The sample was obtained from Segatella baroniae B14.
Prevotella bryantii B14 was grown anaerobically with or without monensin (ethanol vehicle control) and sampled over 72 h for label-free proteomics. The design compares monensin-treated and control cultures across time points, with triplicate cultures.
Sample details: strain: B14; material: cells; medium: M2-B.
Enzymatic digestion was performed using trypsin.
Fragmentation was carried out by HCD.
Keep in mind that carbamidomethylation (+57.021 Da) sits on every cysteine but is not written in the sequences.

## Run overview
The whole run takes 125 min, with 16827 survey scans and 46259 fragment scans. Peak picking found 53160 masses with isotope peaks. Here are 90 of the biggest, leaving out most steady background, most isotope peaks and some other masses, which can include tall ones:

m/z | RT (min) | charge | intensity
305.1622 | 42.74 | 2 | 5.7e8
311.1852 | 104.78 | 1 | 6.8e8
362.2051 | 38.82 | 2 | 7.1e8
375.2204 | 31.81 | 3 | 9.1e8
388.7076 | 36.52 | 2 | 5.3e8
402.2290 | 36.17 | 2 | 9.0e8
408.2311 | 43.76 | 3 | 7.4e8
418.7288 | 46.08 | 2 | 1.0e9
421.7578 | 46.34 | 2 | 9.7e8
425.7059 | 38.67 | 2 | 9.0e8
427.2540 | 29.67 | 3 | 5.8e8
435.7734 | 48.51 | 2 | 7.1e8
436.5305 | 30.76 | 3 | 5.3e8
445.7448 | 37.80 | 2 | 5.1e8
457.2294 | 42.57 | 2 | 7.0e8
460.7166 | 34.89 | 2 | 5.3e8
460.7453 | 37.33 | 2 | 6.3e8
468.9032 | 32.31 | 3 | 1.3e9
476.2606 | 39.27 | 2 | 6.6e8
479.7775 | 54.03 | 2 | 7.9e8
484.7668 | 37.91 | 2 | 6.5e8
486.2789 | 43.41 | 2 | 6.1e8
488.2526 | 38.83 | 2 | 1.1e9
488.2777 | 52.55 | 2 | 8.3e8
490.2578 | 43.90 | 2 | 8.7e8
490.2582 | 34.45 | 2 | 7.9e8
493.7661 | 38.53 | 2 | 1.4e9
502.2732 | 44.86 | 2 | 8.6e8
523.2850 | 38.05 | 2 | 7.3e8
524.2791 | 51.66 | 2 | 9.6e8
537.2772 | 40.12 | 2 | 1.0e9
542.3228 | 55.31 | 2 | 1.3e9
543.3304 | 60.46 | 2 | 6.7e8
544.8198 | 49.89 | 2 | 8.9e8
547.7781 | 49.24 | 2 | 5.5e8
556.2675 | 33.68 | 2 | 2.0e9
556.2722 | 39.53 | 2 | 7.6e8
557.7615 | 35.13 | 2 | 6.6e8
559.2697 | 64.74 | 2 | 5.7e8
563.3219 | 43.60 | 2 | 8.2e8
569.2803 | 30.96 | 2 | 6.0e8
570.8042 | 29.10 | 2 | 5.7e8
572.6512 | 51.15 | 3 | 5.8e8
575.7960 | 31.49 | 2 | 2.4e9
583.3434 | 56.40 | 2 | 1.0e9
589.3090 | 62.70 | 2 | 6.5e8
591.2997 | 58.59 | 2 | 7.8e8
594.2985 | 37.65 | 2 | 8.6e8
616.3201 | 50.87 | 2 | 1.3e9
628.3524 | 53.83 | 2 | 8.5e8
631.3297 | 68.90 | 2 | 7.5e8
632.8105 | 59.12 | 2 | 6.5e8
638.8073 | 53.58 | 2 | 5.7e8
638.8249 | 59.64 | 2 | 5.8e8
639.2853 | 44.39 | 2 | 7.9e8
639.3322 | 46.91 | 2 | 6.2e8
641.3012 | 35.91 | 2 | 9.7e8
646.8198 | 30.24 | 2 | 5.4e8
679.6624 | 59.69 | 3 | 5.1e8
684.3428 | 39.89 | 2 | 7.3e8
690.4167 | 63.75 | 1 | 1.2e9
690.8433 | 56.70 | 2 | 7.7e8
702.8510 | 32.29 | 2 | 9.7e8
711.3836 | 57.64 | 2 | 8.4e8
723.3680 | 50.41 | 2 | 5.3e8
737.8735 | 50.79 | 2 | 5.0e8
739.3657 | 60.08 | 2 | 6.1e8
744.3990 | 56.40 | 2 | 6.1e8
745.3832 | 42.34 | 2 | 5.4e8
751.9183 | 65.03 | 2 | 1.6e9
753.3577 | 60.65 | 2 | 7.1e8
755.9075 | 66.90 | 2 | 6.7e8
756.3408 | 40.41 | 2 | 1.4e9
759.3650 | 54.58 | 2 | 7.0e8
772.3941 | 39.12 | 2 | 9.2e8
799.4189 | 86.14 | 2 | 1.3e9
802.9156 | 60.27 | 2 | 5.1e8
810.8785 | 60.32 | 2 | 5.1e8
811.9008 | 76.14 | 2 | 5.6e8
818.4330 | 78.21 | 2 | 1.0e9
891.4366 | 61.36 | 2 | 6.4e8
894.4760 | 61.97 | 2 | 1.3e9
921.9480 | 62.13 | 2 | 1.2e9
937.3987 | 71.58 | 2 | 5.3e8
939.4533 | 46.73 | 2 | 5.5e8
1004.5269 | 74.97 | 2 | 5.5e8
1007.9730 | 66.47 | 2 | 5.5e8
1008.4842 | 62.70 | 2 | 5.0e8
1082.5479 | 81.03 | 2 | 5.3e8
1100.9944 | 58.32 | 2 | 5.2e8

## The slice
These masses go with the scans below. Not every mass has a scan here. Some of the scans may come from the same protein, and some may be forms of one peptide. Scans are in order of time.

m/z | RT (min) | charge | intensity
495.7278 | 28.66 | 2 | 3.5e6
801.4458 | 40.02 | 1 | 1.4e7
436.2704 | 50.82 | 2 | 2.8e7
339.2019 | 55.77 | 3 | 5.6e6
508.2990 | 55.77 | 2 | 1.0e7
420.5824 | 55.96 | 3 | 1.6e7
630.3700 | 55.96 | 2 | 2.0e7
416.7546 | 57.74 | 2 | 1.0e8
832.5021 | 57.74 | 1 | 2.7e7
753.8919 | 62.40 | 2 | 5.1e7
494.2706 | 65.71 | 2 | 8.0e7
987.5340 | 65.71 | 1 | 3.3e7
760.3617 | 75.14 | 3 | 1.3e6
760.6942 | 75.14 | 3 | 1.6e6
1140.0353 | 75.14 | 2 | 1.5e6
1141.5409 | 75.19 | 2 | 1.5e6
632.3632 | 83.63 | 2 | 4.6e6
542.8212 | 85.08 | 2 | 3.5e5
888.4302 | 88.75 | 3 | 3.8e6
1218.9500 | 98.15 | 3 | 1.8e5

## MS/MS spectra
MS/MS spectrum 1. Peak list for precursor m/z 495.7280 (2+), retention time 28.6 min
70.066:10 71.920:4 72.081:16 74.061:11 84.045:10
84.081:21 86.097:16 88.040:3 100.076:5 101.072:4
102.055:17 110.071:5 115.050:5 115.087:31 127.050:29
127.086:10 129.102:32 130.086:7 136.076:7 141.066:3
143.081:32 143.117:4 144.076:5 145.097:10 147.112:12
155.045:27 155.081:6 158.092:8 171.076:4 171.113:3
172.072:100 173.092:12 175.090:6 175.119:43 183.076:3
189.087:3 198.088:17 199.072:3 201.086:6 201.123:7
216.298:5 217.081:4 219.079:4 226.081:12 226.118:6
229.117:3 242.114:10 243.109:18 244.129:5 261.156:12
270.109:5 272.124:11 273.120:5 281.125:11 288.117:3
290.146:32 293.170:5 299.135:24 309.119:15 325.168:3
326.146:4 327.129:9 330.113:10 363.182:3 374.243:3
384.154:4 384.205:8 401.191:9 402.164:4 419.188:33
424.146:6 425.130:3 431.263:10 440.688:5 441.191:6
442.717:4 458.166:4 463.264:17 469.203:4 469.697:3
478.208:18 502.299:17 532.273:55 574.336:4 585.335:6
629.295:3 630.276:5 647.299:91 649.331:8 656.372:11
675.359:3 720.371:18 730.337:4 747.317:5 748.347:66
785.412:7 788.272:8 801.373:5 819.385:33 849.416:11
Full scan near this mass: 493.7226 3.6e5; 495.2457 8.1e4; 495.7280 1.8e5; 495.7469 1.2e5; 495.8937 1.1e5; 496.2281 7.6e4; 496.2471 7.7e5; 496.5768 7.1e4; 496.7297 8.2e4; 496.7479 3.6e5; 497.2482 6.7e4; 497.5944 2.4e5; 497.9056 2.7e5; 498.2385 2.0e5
Ranked matches:
  GNATDIEDR	0.99
Source protein: Phosphoribosylaminoimidazolecarboxamide formyltransferase/IMP cyclohydrolase (purH_1, D8DZZ6, Segatella baroniae)
Peak identities: 74.061 T immonium; 84.045 E-H2O immonium; 86.097 L/I immonium; 88.040 D immonium; 102.055 E immonium; 144.076 a2; 145.097 internal AT-CO; 155.045 b2-NH3; 155.081 internal AT-H2O; 158.092 y1-NH3; 172.072 b2; 173.092 internal AT; 175.119 y1; 189.087 internal TD-CO; 199.072 internal TD-H2O; 201.123 internal DI-CO; 217.081 internal TD; 226.081 b3-NH3; 229.117 internal DI; 243.109 b3; 270.109 internal ATD-H2O; 273.120 y2-NH3; 288.117 internal ATD; 290.146 y2; 326.146 b4-H2O; 327.129 b4-NH3; 401.191 y7-H2O++; 402.164 y3-NH3; 419.188 y3; 532.273 y4; 629.295 y5-H2O; 630.276 y5-NH3; 647.299 y5; 730.337 y6-H2O; 748.347 y6; 801.373 y7-H2O; 819.385 y7
Probably co-isolated: AAEAM(+15.99)AGLNK [z=2] - 143.081 b2; 147.112 y1; 261.156 y2; 272.124 b3; 431.263 y4; 502.299 y5; 649.331 y6; 720.371 y7; 849.416 y8

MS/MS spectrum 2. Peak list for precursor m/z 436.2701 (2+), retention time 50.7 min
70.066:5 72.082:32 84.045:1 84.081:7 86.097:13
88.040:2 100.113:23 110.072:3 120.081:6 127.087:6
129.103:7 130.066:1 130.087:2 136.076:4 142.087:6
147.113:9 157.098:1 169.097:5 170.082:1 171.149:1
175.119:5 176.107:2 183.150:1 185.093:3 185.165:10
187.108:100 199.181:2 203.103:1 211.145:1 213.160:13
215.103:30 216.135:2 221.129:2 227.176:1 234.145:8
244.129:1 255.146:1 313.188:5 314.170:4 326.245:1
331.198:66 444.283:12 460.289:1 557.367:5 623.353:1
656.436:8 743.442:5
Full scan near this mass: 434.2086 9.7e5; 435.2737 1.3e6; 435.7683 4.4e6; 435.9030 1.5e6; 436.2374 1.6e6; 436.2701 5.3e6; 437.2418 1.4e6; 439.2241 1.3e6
Ranked matches:
  DVVIIPSK with an M+1 precursor	0.99
Source protein: Phosphoribosylaminoimidazolecarboxamide formyltransferase/IMP cyclohydrolase (purH_1, D8DZZ6, Segatella baroniae)
Peak identities: 70.066 P immonium; 72.082 V immonium; 84.081 K-NH3 immonium; 86.097 L/I immonium; 88.040 a1; 129.103 y1-H2O; 130.087 y1-NH3; 147.113 y1; 157.098 internal PS-CO; 183.150 internal IP-CO; 185.093 internal PS; 185.165 internal VI-CO; 187.108 a2; 199.181 internal II-CO; 211.145 internal IP; 213.160 internal VI; 215.103 b2; 216.135 y2-H2O; 227.176 internal II; 234.145 y2; 313.188 y3-H2O; 314.170 b3; 326.245 internal VII; 331.198 y3; 444.283 y4; 557.367 y5; 656.436 y6

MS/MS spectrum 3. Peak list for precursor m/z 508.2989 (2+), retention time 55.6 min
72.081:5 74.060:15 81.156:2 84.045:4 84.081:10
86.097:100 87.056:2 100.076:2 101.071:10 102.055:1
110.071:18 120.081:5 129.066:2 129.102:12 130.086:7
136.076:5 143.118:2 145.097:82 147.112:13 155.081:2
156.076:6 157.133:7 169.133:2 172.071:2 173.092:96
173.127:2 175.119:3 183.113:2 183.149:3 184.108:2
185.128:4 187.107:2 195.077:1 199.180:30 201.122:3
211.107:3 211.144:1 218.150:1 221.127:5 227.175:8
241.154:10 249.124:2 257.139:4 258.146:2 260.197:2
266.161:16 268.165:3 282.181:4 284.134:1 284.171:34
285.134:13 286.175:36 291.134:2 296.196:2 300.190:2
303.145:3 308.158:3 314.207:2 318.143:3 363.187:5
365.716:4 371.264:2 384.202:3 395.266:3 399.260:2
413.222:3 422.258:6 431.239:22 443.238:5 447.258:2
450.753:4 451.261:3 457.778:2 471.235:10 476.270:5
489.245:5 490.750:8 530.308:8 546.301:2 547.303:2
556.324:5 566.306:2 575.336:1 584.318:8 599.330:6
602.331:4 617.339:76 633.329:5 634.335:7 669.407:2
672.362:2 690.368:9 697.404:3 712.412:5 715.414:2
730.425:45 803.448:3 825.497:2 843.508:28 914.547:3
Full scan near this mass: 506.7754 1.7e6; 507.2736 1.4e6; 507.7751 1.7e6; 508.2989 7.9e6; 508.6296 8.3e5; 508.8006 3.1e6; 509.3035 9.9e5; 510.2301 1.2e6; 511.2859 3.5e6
Ranked matches:
  TALISVFHK	0.99
Source protein: Phosphoribosylaminoimidazolecarboxamide formyltransferase/IMP cyclohydrolase (purH_1, D8DZZ6, Segatella baroniae)
Peak identities: 72.081 V immonium; 74.060 a1; 84.081 K-NH3 immonium; 86.097 L/I immonium; 110.071 H immonium; 120.081 F immonium; 129.102 y1-H2O; 130.086 y1-NH3; 145.097 a2; 147.112 y1; 155.081 b2-H2O; 157.133 internal AL-CO; 173.092 b2; 173.127 internal IS-CO; 183.113 internal IS-H2O; 185.128 internal AL; 187.107 internal SV; 199.180 internal LI-CO; 201.122 internal IS; 227.175 internal LI; 257.139 internal FH-CO; 266.161 y2-H2O; 268.165 b3-H2O; 282.181 internal ISV-H2O; 284.171 y2; 285.134 internal FH; 286.175 b3; 296.196 internal LIS-H2O; 300.190 internal ISV; 314.207 internal LIS; 365.716 y6++; 371.264 a4; 384.202 internal VFH; 399.260 b4; 422.258 y7++; 431.239 y3; 447.258 internal ISVF; 457.778 y8++; 471.235 internal SVFH; 530.308 y4; 599.330 y5-H2O; 617.339 y5; 712.412 y6-H2O; 730.425 y6; 825.497 y7-H2O; 843.508 y7; 914.547 y8

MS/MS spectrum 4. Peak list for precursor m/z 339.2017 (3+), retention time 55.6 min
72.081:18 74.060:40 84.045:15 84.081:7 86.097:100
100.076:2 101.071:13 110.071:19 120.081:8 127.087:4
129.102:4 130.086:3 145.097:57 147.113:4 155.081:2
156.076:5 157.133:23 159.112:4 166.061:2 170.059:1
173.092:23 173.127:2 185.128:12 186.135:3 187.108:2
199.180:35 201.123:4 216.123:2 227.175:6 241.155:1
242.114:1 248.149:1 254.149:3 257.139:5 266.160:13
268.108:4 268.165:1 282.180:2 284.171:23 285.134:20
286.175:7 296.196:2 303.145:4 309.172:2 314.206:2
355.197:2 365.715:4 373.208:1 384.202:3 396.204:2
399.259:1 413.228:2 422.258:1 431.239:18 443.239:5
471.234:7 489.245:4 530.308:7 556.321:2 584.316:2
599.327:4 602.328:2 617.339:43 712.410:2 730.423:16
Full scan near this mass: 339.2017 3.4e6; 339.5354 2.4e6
The same neutral mass as scan 3, in a different charge state and at about the same time. Recurring here: scan 3's y1, y2, y3, y4, y5, y6, y6++ and y7++.
Ranked matches:
  TALISVFHK	0.99
Source protein: Phosphoribosylaminoimidazolecarboxamide formyltransferase/IMP cyclohydrolase (purH_1, D8DZZ6, Segatella baroniae)
Peak identities: 72.081 V immonium; 74.060 y1++; 84.081 K-NH3 immonium; 86.097 L/I immonium; 110.071 H immonium; 120.081 F immonium; 129.102 y1-H2O; 130.086 y1-NH3; 145.097 a2; 147.113 y1; 155.081 b2-H2O; 157.133 internal AL-CO; 159.112 internal SV-CO; 173.092 b2; 173.127 internal IS-CO; 185.128 internal AL; 187.108 internal SV; 199.180 internal LI-CO; 201.123 internal IS; 216.123 y3++; 227.175 internal LI; 257.139 internal FH-CO; 266.160 y2-H2O; 268.165 b3-H2O; 284.171 y2; 285.134 internal FH; 286.175 b3; 296.196 internal LIS-H2O; 309.172 y5++; 314.206 internal LIS; 365.715 y6++; 384.202 internal VFH; 399.259 b4; 413.228 y3-H2O; 422.258 y7++; 431.239 y3; 471.234 internal SVFH; 530.308 y4; 599.327 y5-H2O; 617.339 y5; 712.410 y6-H2O; 730.423 y6

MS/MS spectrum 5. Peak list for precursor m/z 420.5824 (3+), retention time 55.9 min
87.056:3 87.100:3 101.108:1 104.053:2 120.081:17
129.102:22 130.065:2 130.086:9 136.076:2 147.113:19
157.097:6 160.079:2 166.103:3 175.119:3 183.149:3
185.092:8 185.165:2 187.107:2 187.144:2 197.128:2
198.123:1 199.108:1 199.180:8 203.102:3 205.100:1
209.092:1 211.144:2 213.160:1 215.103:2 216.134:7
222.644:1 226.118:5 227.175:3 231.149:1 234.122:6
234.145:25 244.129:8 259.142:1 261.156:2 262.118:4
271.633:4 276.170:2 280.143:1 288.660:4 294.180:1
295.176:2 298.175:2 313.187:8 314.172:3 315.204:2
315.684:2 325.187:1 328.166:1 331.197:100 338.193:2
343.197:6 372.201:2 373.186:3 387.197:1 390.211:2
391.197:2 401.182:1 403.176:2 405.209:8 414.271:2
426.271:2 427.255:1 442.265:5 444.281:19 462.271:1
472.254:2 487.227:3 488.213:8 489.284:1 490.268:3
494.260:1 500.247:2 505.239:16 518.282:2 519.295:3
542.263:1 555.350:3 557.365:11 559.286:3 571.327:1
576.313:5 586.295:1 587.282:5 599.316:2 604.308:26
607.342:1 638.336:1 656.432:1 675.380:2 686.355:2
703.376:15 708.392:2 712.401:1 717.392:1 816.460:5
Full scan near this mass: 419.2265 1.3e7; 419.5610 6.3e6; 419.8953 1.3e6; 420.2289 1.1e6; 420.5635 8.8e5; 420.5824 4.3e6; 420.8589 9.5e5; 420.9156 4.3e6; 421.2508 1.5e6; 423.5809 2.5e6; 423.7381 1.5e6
Ranked matches:
  NFKDVVIIPSK	0.99
Source protein: Phosphoribosylaminoimidazolecarboxamide formyltransferase/IMP cyclohydrolase (purH_1, D8DZZ6, Segatella baroniae)
Peak identities: 87.056 a1; 101.108 K immonium; 120.081 F immonium; 129.102 y1-H2O; 130.086 y1-NH3; 147.113 y1; 157.097 y3-H2O++; 166.103 y3++; 183.149 internal IP-CO; 185.092 internal PS; 185.165 internal VI-CO; 187.107 internal DV-CO; 199.180 internal II-CO; 211.144 internal IP; 213.160 internal VI; 215.103 internal DV; 216.134 y2-H2O; 222.644 y4++; 227.175 internal II; 234.122 a2; 234.145 y2; 244.129 internal KD; 262.118 b2; 276.170 internal FK; 298.175 internal IPS; 313.187 y3-H2O; 314.172 y3-NH3; 331.197 y3; 343.197 internal KDV; 372.201 b3-H2O; 373.186 b3-NH3; 390.211 b3; 391.197 internal FKD; 426.271 y4-H2O; 427.255 y4-NH3; 442.265 internal KDVV; 444.281 y4; 487.227 b4-H2O; 488.213 b4-NH3; 490.268 internal FKDV; 505.239 b4; 557.365 y5; 576.313 a5; 586.295 b5-H2O; 587.282 b5-NH3; 604.308 b5; 656.432 y6; 675.380 a6; 686.355 b6-NH3; 703.376 b6; 816.460 b7

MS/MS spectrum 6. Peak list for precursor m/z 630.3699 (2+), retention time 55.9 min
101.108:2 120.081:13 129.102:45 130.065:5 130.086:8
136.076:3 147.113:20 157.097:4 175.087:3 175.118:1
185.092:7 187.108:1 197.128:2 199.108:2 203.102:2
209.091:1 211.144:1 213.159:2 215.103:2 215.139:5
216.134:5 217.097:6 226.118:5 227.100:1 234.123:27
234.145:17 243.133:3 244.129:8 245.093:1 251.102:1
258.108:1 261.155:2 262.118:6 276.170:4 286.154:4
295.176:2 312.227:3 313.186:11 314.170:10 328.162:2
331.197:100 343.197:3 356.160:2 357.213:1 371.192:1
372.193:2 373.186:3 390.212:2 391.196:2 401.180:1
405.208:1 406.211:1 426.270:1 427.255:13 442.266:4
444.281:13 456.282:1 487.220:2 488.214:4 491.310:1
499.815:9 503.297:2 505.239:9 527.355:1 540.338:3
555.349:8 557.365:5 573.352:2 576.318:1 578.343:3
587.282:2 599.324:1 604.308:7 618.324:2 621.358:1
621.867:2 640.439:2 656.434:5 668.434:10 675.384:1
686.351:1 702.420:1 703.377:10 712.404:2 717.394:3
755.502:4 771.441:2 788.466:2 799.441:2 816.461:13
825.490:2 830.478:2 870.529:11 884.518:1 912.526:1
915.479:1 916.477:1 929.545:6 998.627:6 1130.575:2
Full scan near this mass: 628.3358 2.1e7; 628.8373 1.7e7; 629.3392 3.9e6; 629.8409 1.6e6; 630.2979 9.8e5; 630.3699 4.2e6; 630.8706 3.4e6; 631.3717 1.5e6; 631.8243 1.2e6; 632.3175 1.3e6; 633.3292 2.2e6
The same neutral mass as scan 5, in a different charge state and at about the same time. Shared peaks include scan 5's b6, b7, y1, y2, y3, y4, y5 and y6.
Ranked matches:
  NFKDVVIIPSK	0.99
Source protein: Phosphoribosylaminoimidazolecarboxamide formyltransferase/IMP cyclohydrolase (purH_1, D8DZZ6, Segatella baroniae)
Peak identities: 101.108 K immonium; 120.081 F immonium; 129.102 y1-H2O; 130.086 y1-NH3; 147.113 y1; 157.097 internal PS-CO; 185.092 internal PS; 187.108 internal DV-CO; 211.144 internal IP; 213.159 internal VI; 215.103 internal DV; 216.134 y2-H2O; 234.123 a2; 234.145 y2; 244.129 internal KD; 245.093 b2-NH3; 262.118 b2; 276.170 internal FK; 312.227 internal VVI; 313.186 y3-H2O; 314.170 y3-NH3; 331.197 y3; 343.197 internal KDV; 373.186 b3-NH3; 390.212 b3; 391.196 internal FKD; 426.270 y4-H2O; 427.255 y4-NH3; 442.266 internal KDVV; 444.281 y4; 488.214 b4-NH3; 499.815 y9++; 505.239 b4; 540.338 y5-NH3; 557.365 y5; 573.352 y10++; 587.282 b5-NH3; 604.308 b5; 656.434 y6; 675.384 a6; 686.351 b6-NH3; 703.377 b6; 755.502 y7; 788.466 a7; 799.441 b7-NH3; 816.461 b7; 870.529 y8; 912.526 b8-NH3; 929.545 b8; 998.627 y9

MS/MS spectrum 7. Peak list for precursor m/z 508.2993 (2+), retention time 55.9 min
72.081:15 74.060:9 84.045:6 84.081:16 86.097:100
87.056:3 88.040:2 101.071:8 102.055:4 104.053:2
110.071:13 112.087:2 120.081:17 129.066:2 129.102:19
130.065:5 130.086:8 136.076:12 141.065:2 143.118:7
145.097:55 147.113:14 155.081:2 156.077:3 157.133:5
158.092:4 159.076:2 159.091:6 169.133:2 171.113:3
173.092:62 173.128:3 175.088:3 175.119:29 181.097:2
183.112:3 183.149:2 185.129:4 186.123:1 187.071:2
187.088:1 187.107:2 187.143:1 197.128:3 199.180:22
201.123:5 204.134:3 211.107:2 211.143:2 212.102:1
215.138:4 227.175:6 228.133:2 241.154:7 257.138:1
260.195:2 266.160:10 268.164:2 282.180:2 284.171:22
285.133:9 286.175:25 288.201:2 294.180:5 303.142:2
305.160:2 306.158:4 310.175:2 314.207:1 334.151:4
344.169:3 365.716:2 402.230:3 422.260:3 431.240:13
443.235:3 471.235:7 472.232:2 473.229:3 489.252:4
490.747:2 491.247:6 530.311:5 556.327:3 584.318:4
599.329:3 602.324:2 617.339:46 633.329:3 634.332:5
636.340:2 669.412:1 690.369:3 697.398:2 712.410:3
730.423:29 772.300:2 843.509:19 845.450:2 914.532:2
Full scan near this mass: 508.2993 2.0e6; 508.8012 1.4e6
Same neutral mass as scan 4, at another charge and at about the same time. Shared peaks include scan 4's y1, y2, y3, y4, y5, y6, y6++ and y7++.
Ranked matches:
  TALISVFHK	0.99
Source protein: Phosphoribosylaminoimidazolecarboxamide formyltransferase/IMP cyclohydrolase (purH_1, D8DZZ6, Segatella baroniae)
Peak identities: 72.081 V immonium; 74.060 a1; 84.081 K-NH3 immonium; 86.097 L/I immonium; 110.071 H immonium; 120.081 F immonium; 129.102 y1-H2O; 130.086 y1-NH3; 145.097 a2; 147.113 y1; 155.081 b2-H2O; 157.133 internal AL-CO; 173.092 b2; 173.128 internal IS-CO; 183.112 internal IS-H2O; 185.129 internal AL; 187.107 internal SV; 199.180 internal LI-CO; 201.123 internal IS; 227.175 internal LI; 257.138 internal FH-CO; 266.160 y2-H2O; 268.164 b3-H2O; 284.171 y2; 285.133 internal FH; 286.175 b3; 314.207 internal LIS; 365.716 y6++; 422.260 y7++; 431.240 y3; 471.235 internal SVFH; 530.311 y4; 599.329 y5-H2O; 617.339 y5; 712.410 y6-H2O; 730.423 y6; 843.509 y7

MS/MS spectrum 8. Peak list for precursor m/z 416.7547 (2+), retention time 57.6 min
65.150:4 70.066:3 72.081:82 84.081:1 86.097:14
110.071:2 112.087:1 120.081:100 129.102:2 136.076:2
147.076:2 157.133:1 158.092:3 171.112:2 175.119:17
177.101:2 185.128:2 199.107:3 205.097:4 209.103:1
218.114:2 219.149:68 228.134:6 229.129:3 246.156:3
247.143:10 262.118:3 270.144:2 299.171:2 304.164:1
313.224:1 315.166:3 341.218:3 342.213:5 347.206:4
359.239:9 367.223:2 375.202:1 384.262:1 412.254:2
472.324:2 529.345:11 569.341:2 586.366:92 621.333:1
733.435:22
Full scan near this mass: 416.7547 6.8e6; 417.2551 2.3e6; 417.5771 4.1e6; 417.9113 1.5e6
Ranked matches:
  VFGGILAR	0.99
Source protein: Phosphoribosylaminoimidazolecarboxamide formyltransferase/IMP cyclohydrolase (purH_1, D8DZZ6, Segatella baroniae)
Peak identities: 72.081 V immonium; 86.097 L/I immonium; 112.087 R-NH3 immonium; 120.081 F immonium; 157.133 internal LA-CO; 158.092 y1-NH3; 171.112 internal GI; 175.119 y1; 177.101 internal FG-CO; 185.128 internal LA; 205.097 internal FG; 219.149 a2; 228.134 internal GGI; 246.156 y2; 247.143 b2; 262.118 internal FGG; 304.164 b3; 341.218 internal GGIL; 342.213 y3-NH3; 359.239 y3; 367.223 y7++; 375.202 internal FGGI; 472.324 y4; 529.345 y5; 569.341 b6-H2O; 586.366 y6; 733.435 y7

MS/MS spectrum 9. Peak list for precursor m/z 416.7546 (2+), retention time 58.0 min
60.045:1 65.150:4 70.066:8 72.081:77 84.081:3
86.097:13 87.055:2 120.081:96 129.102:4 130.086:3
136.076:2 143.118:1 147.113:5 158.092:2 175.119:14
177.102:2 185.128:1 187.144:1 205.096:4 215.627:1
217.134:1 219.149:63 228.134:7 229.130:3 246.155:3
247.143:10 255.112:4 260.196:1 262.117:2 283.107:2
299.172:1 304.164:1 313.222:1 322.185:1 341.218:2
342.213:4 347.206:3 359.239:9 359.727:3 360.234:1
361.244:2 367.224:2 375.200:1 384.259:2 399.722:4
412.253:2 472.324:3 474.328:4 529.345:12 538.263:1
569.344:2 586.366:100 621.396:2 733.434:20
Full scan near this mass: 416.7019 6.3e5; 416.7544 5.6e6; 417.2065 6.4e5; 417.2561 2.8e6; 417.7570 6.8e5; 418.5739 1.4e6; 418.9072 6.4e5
Same precursor as scan 8 and at about the same time. Recurring here: scan 8's y1, y2, y3, y4, y5, y6, y7 and y7++.
Ranked matches:
  VFGGILAR	0.99
Source protein: Phosphoribosylaminoimidazolecarboxamide formyltransferase/IMP cyclohydrolase (purH_1, D8DZZ6, Segatella baroniae)
Peak identities: 72.081 V immonium; 86.097 L/I immonium; 120.081 F immonium; 158.092 y1-NH3; 175.119 y1; 177.102 internal FG-CO; 185.128 internal LA; 205.096 internal FG; 219.149 a2; 228.134 internal GGI; 246.155 y2; 247.143 b2; 262.117 internal FGG; 304.164 b3; 341.218 internal GGIL; 342.213 y3-NH3; 359.239 y3; 367.224 y7++; 375.200 internal FGGI; 472.324 y4; 529.345 y5; 569.344 b6-H2O; 586.366 y6; 733.434 y7

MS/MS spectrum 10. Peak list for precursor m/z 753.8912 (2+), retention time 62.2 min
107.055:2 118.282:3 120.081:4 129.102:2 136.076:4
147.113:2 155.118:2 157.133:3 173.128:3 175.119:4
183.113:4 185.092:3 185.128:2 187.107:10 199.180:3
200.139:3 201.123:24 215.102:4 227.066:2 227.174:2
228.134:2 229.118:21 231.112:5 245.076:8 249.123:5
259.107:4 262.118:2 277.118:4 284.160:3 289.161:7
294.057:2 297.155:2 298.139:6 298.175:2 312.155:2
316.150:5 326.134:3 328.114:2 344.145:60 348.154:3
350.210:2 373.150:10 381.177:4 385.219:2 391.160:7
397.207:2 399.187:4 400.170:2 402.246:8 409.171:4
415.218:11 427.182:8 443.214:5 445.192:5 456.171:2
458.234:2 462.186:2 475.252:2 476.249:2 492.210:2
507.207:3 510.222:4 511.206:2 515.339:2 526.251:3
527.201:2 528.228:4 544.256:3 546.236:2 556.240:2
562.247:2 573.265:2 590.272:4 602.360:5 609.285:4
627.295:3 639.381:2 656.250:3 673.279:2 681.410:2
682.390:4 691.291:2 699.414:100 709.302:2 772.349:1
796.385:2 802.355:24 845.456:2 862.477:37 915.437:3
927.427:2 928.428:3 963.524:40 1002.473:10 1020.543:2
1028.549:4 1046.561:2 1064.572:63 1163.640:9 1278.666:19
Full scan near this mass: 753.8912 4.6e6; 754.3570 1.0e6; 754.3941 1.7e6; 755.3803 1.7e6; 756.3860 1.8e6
Ranked matches:
  VEDVTTYPSILGGR	0.99
Source protein: Phosphoribosylaminoimidazolecarboxamide formyltransferase/IMP cyclohydrolase (purH_1, D8DZZ6, Segatella baroniae)
Peak identities: 136.076 Y immonium; 175.119 y1; 185.092 internal PS; 187.107 internal DV-CO; 199.180 internal IL-CO; 201.123 a2; 215.102 internal DV; 227.066 internal ED-H2O; 227.174 internal IL; 228.134 internal LGG; 229.118 b2; 245.076 internal ED; 289.161 y3; 298.175 internal PSI; 316.150 a3; 326.134 b3-H2O; 344.145 b3; 348.154 internal YPS; 350.210 y7++; 385.219 y4-NH3; 402.246 y4; 415.218 a4; 443.214 b4; 445.192 internal EDVT; 526.251 b5-H2O; 544.256 b5; 602.360 y6; 627.295 b6-H2O; 681.410 y7-H2O; 682.390 y7-NH3; 699.414 y7; 845.456 y8-NH3; 862.477 y8; 963.524 y9; 1046.561 y10-H2O; 1064.572 y10; 1163.640 y11; 1278.666 y12
Probably co-isolated: EFNISIPDDQAEK [z=2] - 147.113 y1; 277.118 b2; 391.160 b3; 475.252 y4; 802.355 y7; 915.437 y8; 1002.473 y9

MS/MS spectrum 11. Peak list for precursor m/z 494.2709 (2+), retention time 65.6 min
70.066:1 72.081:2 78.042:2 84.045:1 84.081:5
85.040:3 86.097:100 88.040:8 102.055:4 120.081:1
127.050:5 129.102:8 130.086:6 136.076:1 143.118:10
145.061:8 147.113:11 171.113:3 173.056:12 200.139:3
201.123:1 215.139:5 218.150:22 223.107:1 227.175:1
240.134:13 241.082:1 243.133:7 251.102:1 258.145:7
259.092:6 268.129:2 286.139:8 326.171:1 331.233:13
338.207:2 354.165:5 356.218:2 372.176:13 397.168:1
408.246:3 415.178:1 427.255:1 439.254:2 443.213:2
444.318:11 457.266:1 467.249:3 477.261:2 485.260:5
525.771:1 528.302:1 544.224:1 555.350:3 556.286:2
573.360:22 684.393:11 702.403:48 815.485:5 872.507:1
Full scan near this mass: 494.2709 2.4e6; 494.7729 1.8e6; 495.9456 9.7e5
Ranked matches:
  DGLEELLAK	0.99
Source protein: Phosphoribosylaminoimidazolecarboxamide formyltransferase/IMP cyclohydrolase (purH_1, D8DZZ6, Segatella baroniae)
Peak identities: 84.045 E-H2O immonium; 84.081 K-NH3 immonium; 86.097 L/I immonium; 88.040 a1; 102.055 E immonium; 129.102 y1-H2O; 130.086 y1-NH3; 143.118 internal GL-CO; 145.061 a2; 147.113 y1; 171.113 internal GL; 173.056 b2; 200.139 y2-H2O; 201.123 y2-NH3; 215.139 internal LE-CO; 218.150 y2; 227.175 internal LL; 241.082 internal EE-H2O; 243.133 internal LE; 258.145 a3; 259.092 internal EE; 268.129 b3-H2O; 286.139 b3; 331.233 y3; 338.207 internal ELL-H2O; 354.165 internal LEE-H2O; 356.218 internal ELL; 372.176 internal LEE; 397.168 b4-H2O; 408.246 y7++; 415.178 b4; 427.255 internal ELLA; 444.318 y4; 485.260 parent-H2O++; 544.224 b5; 555.350 y5-H2O; 573.360 y5; 684.393 y6-H2O; 702.403 y6; 815.485 y7; 872.507 y8

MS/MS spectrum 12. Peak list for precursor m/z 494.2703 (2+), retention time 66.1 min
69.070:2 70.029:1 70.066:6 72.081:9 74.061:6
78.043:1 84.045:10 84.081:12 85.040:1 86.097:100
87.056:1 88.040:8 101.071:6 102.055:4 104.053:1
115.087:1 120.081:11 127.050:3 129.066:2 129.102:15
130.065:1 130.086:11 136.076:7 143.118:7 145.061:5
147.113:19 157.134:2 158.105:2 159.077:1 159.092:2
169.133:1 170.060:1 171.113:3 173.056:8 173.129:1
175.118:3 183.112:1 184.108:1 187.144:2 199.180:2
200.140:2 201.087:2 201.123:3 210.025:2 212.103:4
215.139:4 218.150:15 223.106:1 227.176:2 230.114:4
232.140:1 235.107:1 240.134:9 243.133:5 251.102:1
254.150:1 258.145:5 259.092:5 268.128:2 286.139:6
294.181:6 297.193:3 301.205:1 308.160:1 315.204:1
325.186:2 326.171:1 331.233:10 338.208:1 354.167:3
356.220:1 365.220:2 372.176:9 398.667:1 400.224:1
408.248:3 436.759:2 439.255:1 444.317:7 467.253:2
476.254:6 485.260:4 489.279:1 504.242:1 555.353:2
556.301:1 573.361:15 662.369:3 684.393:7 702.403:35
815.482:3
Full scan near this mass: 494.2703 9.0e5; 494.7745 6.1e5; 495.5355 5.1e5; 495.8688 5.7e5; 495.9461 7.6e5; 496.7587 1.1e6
The same precursor as scan 11 and at about the same time. The peaks in common include scan 11's y1, y2, y3, y4, y5, y6, y7 and y7++.
Ranked matches:
  DGLEELLAK	0.99
Source protein: Phosphoribosylaminoimidazolecarboxamide formyltransferase/IMP cyclohydrolase (purH_1, D8DZZ6, Segatella baroniae)
Peak identities: 84.045 E-H2O immonium; 84.081 K-NH3 immonium; 86.097 L/I immonium; 88.040 a1; 102.055 E immonium; 129.102 y1-H2O; 130.086 y1-NH3; 143.118 internal GL-CO; 145.061 a2; 147.113 y1; 171.113 internal GL; 173.056 b2; 199.180 internal LL-CO; 200.140 y2-H2O; 201.123 y2-NH3; 215.139 internal LE-CO; 218.150 y2; 227.176 internal LL; 243.133 internal LE; 258.145 a3; 259.092 internal EE; 268.128 b3-H2O; 286.139 b3; 331.233 y3; 338.208 internal ELL-H2O; 354.167 internal LEE-H2O; 356.220 internal ELL; 372.176 internal LEE; 408.248 y7++; 436.759 y8++; 444.317 y4; 485.260 internal LEEL; 555.353 y5-H2O; 573.361 y5; 684.393 y6-H2O; 702.403 y6; 815.482 y7

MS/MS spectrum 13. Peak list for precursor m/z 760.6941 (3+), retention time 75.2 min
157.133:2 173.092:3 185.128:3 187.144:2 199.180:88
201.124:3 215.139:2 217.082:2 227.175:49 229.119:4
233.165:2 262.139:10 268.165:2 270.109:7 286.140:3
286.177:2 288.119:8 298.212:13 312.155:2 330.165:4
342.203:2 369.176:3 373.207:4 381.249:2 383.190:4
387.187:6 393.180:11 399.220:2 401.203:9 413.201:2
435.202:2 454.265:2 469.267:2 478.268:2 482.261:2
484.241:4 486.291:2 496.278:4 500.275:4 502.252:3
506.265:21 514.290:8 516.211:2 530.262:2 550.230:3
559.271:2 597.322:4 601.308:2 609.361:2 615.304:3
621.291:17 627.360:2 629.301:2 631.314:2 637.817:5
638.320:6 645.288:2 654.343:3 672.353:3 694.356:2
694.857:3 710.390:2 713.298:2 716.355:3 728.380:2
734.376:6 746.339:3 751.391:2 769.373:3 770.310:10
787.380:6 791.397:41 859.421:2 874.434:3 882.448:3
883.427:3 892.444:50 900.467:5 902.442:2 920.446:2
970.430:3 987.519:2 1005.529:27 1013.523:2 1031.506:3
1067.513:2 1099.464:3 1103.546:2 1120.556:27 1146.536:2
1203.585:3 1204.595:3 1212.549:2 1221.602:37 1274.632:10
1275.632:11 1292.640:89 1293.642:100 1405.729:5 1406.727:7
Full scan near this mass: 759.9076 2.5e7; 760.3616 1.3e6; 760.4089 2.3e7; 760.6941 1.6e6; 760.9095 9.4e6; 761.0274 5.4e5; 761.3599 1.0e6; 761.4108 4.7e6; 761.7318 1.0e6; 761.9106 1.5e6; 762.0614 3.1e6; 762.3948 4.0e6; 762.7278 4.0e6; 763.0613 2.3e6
Ranked matches:
  FLSTGGTQQFIESLGYDCQK with an M+1 precursor	0.60
Source protein: Phosphoribosylaminoimidazolecarboxamide formyltransferase/IMP cyclohydrolase (purH_1, D8DZZ6, Segatella baroniae), if the peptide is right
Peak identities: 233.165 a2; 435.202 y3; 478.268 a5; 506.265 b5; 550.230 y4; 713.298 y5; 770.310 y6; 902.442 b9-H2O; 920.446 b9; 970.430 y8; 1067.513 b10; 1099.464 y9; 1212.549 y10; 1292.640 b12-NH3; 1293.642 b12-NH3 iso1

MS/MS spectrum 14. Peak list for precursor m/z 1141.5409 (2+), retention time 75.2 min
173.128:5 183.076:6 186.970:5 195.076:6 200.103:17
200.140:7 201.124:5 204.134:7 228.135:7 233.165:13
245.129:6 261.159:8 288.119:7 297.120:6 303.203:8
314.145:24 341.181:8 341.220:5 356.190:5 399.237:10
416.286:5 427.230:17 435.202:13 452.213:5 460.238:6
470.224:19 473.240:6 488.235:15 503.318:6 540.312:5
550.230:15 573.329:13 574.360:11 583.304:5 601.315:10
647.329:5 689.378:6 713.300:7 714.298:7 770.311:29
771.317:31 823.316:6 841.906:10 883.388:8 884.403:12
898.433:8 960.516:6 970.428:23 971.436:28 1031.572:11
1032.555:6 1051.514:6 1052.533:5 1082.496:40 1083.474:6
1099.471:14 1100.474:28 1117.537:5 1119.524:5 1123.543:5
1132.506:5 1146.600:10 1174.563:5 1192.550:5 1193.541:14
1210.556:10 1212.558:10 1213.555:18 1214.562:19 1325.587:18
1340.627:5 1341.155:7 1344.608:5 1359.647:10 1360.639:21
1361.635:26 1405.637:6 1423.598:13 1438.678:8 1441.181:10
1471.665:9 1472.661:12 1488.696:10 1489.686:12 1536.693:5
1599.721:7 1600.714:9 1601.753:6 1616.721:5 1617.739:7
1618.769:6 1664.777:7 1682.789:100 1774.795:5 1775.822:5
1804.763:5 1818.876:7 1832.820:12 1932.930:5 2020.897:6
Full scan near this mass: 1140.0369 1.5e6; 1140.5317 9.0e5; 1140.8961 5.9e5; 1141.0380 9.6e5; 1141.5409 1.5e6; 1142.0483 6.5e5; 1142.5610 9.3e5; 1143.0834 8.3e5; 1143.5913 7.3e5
Ranked matches:
  FLSTGGTQQFIESLGYDCQK with an M+3 precursor	0.45
  FLSTGGTQQ(+0.98)FIESLGYDCQK with an M+2 precursor	0.25
  FLSTGGTQ(+0.98)QFIESLGYDCQK with an M+2 precursor	0.20
Source protein: Phosphoribosylaminoimidazolecarboxamide formyltransferase/IMP cyclohydrolase (purH_1, D8DZZ6, Segatella baroniae)
Peak identities for the leading candidate: 233.165 a2; 261.159 b2; 435.202 y3; 550.230 y4; 713.300 y5; 714.298 y5 iso1; 770.311 y6; 771.317 y6 iso1; 883.388 y7; 970.428 y8; 971.436 y8 iso1; 1099.471 y9; 1100.474 y9 iso1; 1212.558 y10; 1213.555 y10 iso1; 1214.562 y10 iso2

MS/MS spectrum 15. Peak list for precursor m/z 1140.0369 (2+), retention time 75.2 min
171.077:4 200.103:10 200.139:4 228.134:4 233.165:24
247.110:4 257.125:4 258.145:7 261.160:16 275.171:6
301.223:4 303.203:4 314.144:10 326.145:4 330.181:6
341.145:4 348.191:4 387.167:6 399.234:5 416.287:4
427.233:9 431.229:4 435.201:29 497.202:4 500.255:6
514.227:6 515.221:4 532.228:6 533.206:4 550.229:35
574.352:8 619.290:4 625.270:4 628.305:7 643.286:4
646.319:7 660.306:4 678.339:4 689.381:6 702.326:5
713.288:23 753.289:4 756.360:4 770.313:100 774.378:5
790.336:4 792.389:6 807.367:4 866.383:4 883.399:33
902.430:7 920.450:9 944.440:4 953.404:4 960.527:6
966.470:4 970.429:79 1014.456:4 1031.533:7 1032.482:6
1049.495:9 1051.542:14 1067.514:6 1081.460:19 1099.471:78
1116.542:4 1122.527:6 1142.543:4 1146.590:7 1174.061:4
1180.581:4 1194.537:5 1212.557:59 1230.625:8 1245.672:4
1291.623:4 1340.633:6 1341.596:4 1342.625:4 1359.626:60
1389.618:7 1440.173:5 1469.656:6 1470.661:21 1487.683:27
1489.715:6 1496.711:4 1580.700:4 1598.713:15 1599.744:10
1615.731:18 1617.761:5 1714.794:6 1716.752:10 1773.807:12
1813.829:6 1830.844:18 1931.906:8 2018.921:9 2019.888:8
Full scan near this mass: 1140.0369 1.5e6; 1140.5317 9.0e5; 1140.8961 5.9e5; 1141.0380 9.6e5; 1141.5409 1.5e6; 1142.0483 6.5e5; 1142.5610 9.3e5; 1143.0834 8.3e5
Ranked matches:
  FLSTGGTQQFIESLGYDCQK	0.99
Source protein: Phosphoribosylaminoimidazolecarboxamide formyltransferase/IMP cyclohydrolase (purH_1, D8DZZ6, Segatella baroniae)
Peak identities: 233.165 a2; 257.125 internal QQ; 258.145 y2-NH3; 261.160 b2; 275.171 y2; 330.181 b3-H2O; 348.191 b3; 431.229 b4-H2O; 435.201 y3; 533.206 y4-NH3; 550.229 y4; 646.319 b7-H2O; 713.288 y5; 753.289 y6-NH3; 770.313 y6; 774.378 b8-H2O; 792.389 b8; 883.399 y7; 902.430 b9-H2O; 920.450 b9; 953.404 y8-NH3; 970.429 y8; 1049.495 b10-H2O; 1067.514 b10; 1081.460 y9-H2O; 1099.471 y9; 1194.537 y10-H2O; 1212.557 y10; 1291.623 b12-H2O; 1359.626 y11; 1470.661 y12-NH3; 1487.683 y12; 1598.713 y13-NH3; 1615.731 y13; 1773.807 y15; 1830.844 y16; 2018.921 y18
Probably co-isolated: AQNLIAEGYINGQDWKQEDVDAGTIDASLVGK [z=3] - 200.103 b2; 303.203 y3; 314.144 b3; 416.287 y4; 574.352 y6; 689.381 y7; 1245.672 y13

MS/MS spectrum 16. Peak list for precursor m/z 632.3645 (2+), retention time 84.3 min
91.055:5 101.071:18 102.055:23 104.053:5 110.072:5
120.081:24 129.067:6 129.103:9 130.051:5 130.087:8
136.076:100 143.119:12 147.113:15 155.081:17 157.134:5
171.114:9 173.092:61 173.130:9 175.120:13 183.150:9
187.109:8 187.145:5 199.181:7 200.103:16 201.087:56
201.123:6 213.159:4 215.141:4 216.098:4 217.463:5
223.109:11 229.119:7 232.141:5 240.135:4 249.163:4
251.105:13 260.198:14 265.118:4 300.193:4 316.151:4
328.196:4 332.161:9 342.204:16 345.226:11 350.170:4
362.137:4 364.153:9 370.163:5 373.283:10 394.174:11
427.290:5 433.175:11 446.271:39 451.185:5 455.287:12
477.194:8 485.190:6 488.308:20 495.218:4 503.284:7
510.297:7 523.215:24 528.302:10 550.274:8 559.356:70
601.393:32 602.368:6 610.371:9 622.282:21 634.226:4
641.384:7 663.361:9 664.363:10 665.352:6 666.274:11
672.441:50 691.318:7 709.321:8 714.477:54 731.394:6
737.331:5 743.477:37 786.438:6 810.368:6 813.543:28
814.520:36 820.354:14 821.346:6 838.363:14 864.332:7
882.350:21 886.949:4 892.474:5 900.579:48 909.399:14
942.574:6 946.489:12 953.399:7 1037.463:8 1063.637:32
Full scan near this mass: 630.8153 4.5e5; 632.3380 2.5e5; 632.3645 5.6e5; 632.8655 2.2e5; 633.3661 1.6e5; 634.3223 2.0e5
Ranked matches:
  AEYSVLLDILK	0.99
Source protein: Phosphoribosylaminoimidazolecarboxamide formyltransferase/IMP cyclohydrolase (purH_1, D8DZZ6, Segatella baroniae)
Peak identities: 102.055 E immonium; 129.103 y1-H2O; 130.087 y1-NH3; 136.076 Y immonium; 147.113 y1; 173.092 a2; 201.087 b2; 260.198 y2; 300.193 internal SVL; 332.161 internal YSV-H2O; 342.204 internal LLD; 350.170 internal YSV; 364.153 b3; 373.283 y3; 433.175 b4-H2O; 451.185 b4; 455.287 internal LLDI; 488.308 y4; 601.393 y5; 714.477 y6; 813.543 y7; 900.579 y8; 1063.637 y9

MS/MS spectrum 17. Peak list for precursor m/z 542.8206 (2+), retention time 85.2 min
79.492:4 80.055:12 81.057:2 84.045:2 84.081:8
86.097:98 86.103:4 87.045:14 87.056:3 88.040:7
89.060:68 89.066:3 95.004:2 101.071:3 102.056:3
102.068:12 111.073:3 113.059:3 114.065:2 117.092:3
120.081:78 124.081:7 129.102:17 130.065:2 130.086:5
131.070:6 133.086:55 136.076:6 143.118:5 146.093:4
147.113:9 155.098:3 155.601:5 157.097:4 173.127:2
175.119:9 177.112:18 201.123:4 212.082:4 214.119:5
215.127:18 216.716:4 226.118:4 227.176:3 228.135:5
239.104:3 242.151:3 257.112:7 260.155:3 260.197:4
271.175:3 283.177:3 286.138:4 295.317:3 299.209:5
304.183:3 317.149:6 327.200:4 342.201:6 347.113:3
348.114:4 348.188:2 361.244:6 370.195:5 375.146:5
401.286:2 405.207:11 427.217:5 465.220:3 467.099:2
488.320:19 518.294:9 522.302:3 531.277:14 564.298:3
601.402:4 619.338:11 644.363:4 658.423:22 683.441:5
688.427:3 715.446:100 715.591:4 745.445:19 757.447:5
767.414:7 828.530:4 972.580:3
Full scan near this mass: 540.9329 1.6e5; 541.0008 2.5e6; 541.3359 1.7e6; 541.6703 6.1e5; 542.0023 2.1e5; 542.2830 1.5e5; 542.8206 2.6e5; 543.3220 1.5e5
Ranked matches:
  (+27.99)-IDIGGISLIR	0.85
Source protein: Phosphoribosylaminoimidazolecarboxamide formyltransferase/IMP cyclohydrolase (purH_1, D8DZZ6, Segatella baroniae)
Peak identities: 86.097 L/I immonium; 88.040 D immonium; 175.119 y1; 228.135 internal IGG; 239.104 b2-H2O; 257.112 b2; 271.175 y2-NH3; 286.138 internal DIG; 342.201 a3; 370.195 b3; 401.286 y3; 427.217 b4; 488.320 y4; 601.402 y5; 658.423 y6; 715.446 y7; 828.530 y8

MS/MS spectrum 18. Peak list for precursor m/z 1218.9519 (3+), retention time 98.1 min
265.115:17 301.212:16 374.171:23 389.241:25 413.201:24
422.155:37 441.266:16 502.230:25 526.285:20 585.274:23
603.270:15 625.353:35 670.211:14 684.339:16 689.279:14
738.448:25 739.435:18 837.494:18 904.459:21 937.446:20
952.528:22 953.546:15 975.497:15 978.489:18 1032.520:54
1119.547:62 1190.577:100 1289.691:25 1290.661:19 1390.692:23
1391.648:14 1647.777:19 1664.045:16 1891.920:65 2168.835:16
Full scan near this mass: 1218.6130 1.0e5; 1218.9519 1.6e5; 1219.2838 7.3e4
Ranked matches:
  EYEIPSIDLVIVDLYPFEQTVASGASEADIIEK with an M+1 precursor	0.90
Source protein: Phosphoribosylaminoimidazolecarboxamide formyltransferase/IMP cyclohydrolase (purH_1, D8DZZ6, Segatella baroniae)
Peak identities: 265.115 a2; 374.171 internal PFE; 389.241 y3; 413.201 internal PSID; 422.155 b3; 441.266 internal IDLV; 502.230 internal PFEQ; 526.285 internal PSIDL; 603.270 internal PFEQT; 625.353 internal PSIDLV; 904.459 y8; 937.446 y18-H2O++; 975.497 y9; 1032.520 y10; 1119.547 y11; 1190.577 y12; 1390.692 y14; 1647.777 y16; 1891.920 y18

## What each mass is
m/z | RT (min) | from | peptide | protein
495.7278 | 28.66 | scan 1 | GNATDIEDR | Phosphoribosylaminoimidazolecarboxamide formyltransferase/IMP cyclohydrolase (D8DZZ6)
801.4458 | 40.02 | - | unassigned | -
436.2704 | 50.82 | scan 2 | DVVIIPSK with an M+1 precursor | Phosphoribosylaminoimidazolecarboxamide formyltransferase/IMP cyclohydrolase (D8DZZ6)
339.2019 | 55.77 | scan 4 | TALISVFHK | Phosphoribosylaminoimidazolecarboxamide formyltransferase/IMP cyclohydrolase (D8DZZ6)
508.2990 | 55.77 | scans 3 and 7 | TALISVFHK | Phosphoribosylaminoimidazolecarboxamide formyltransferase/IMP cyclohydrolase (D8DZZ6)
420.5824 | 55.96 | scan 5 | NFKDVVIIPSK | Phosphoribosylaminoimidazolecarboxamide formyltransferase/IMP cyclohydrolase (D8DZZ6)
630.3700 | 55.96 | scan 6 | NFKDVVIIPSK | Phosphoribosylaminoimidazolecarboxamide formyltransferase/IMP cyclohydrolase (D8DZZ6)
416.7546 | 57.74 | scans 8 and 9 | VFGGILAR | Phosphoribosylaminoimidazolecarboxamide formyltransferase/IMP cyclohydrolase (D8DZZ6)
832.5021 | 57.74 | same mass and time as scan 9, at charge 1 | VFGGILAR | Phosphoribosylaminoimidazolecarboxamide formyltransferase/IMP cyclohydrolase (D8DZZ6)
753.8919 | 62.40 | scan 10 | VEDVTTYPSILGGR | Phosphoribosylaminoimidazolecarboxamide formyltransferase/IMP cyclohydrolase (D8DZZ6)
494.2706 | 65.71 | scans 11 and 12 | DGLEELLAK | Phosphoribosylaminoimidazolecarboxamide formyltransferase/IMP cyclohydrolase (D8DZZ6)
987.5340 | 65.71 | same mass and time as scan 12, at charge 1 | DGLEELLAK | Phosphoribosylaminoimidazolecarboxamide formyltransferase/IMP cyclohydrolase (D8DZZ6)
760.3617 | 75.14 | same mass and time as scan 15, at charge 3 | FLSTGGTQQFIESLGYDCQK | Phosphoribosylaminoimidazolecarboxamide formyltransferase/IMP cyclohydrolase (D8DZZ6)
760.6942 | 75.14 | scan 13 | FLSTGGTQQFIESLGYDCQK with an M+1 precursor (uncertain) | Phosphoribosylaminoimidazolecarboxamide formyltransferase/IMP cyclohydrolase (D8DZZ6), if the peptide is right
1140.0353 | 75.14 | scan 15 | FLSTGGTQQFIESLGYDCQK | Phosphoribosylaminoimidazolecarboxamide formyltransferase/IMP cyclohydrolase (D8DZZ6)
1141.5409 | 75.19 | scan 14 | FLSTGGTQQFIESLGYDCQK with an M+3 precursor (uncertain) | Phosphoribosylaminoimidazolecarboxamide formyltransferase/IMP cyclohydrolase (D8DZZ6)
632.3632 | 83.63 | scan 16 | AEYSVLLDILK | Phosphoribosylaminoimidazolecarboxamide formyltransferase/IMP cyclohydrolase (D8DZZ6)
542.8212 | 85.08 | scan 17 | (+27.99)-IDIGGISLIR | Phosphoribosylaminoimidazolecarboxamide formyltransferase/IMP cyclohydrolase (D8DZZ6)
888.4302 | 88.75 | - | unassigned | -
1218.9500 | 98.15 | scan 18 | EYEIPSIDLVIVDLYPFEQTVASGASEADIIEK with an M+1 precursor | Phosphoribosylaminoimidazolecarboxamide formyltransferase/IMP cyclohydrolase (D8DZZ6)

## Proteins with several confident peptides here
- Scans 1, 2, 3, 4, 5, 6, 7, 8, 9, 10, 11, 12, 14, 15, 16, 17 and 18: 11 peptides of Phosphoribosylaminoimidazolecarboxamide formyltransferase/IMP cyclohydrolase (purH_1, D8DZZ6, Segatella baroniae). These scans cover residues 9-26, 34-67, 75-82, 94-136, 141-162 and 165-173 of its 197 residues. Scan 13 may belong here too.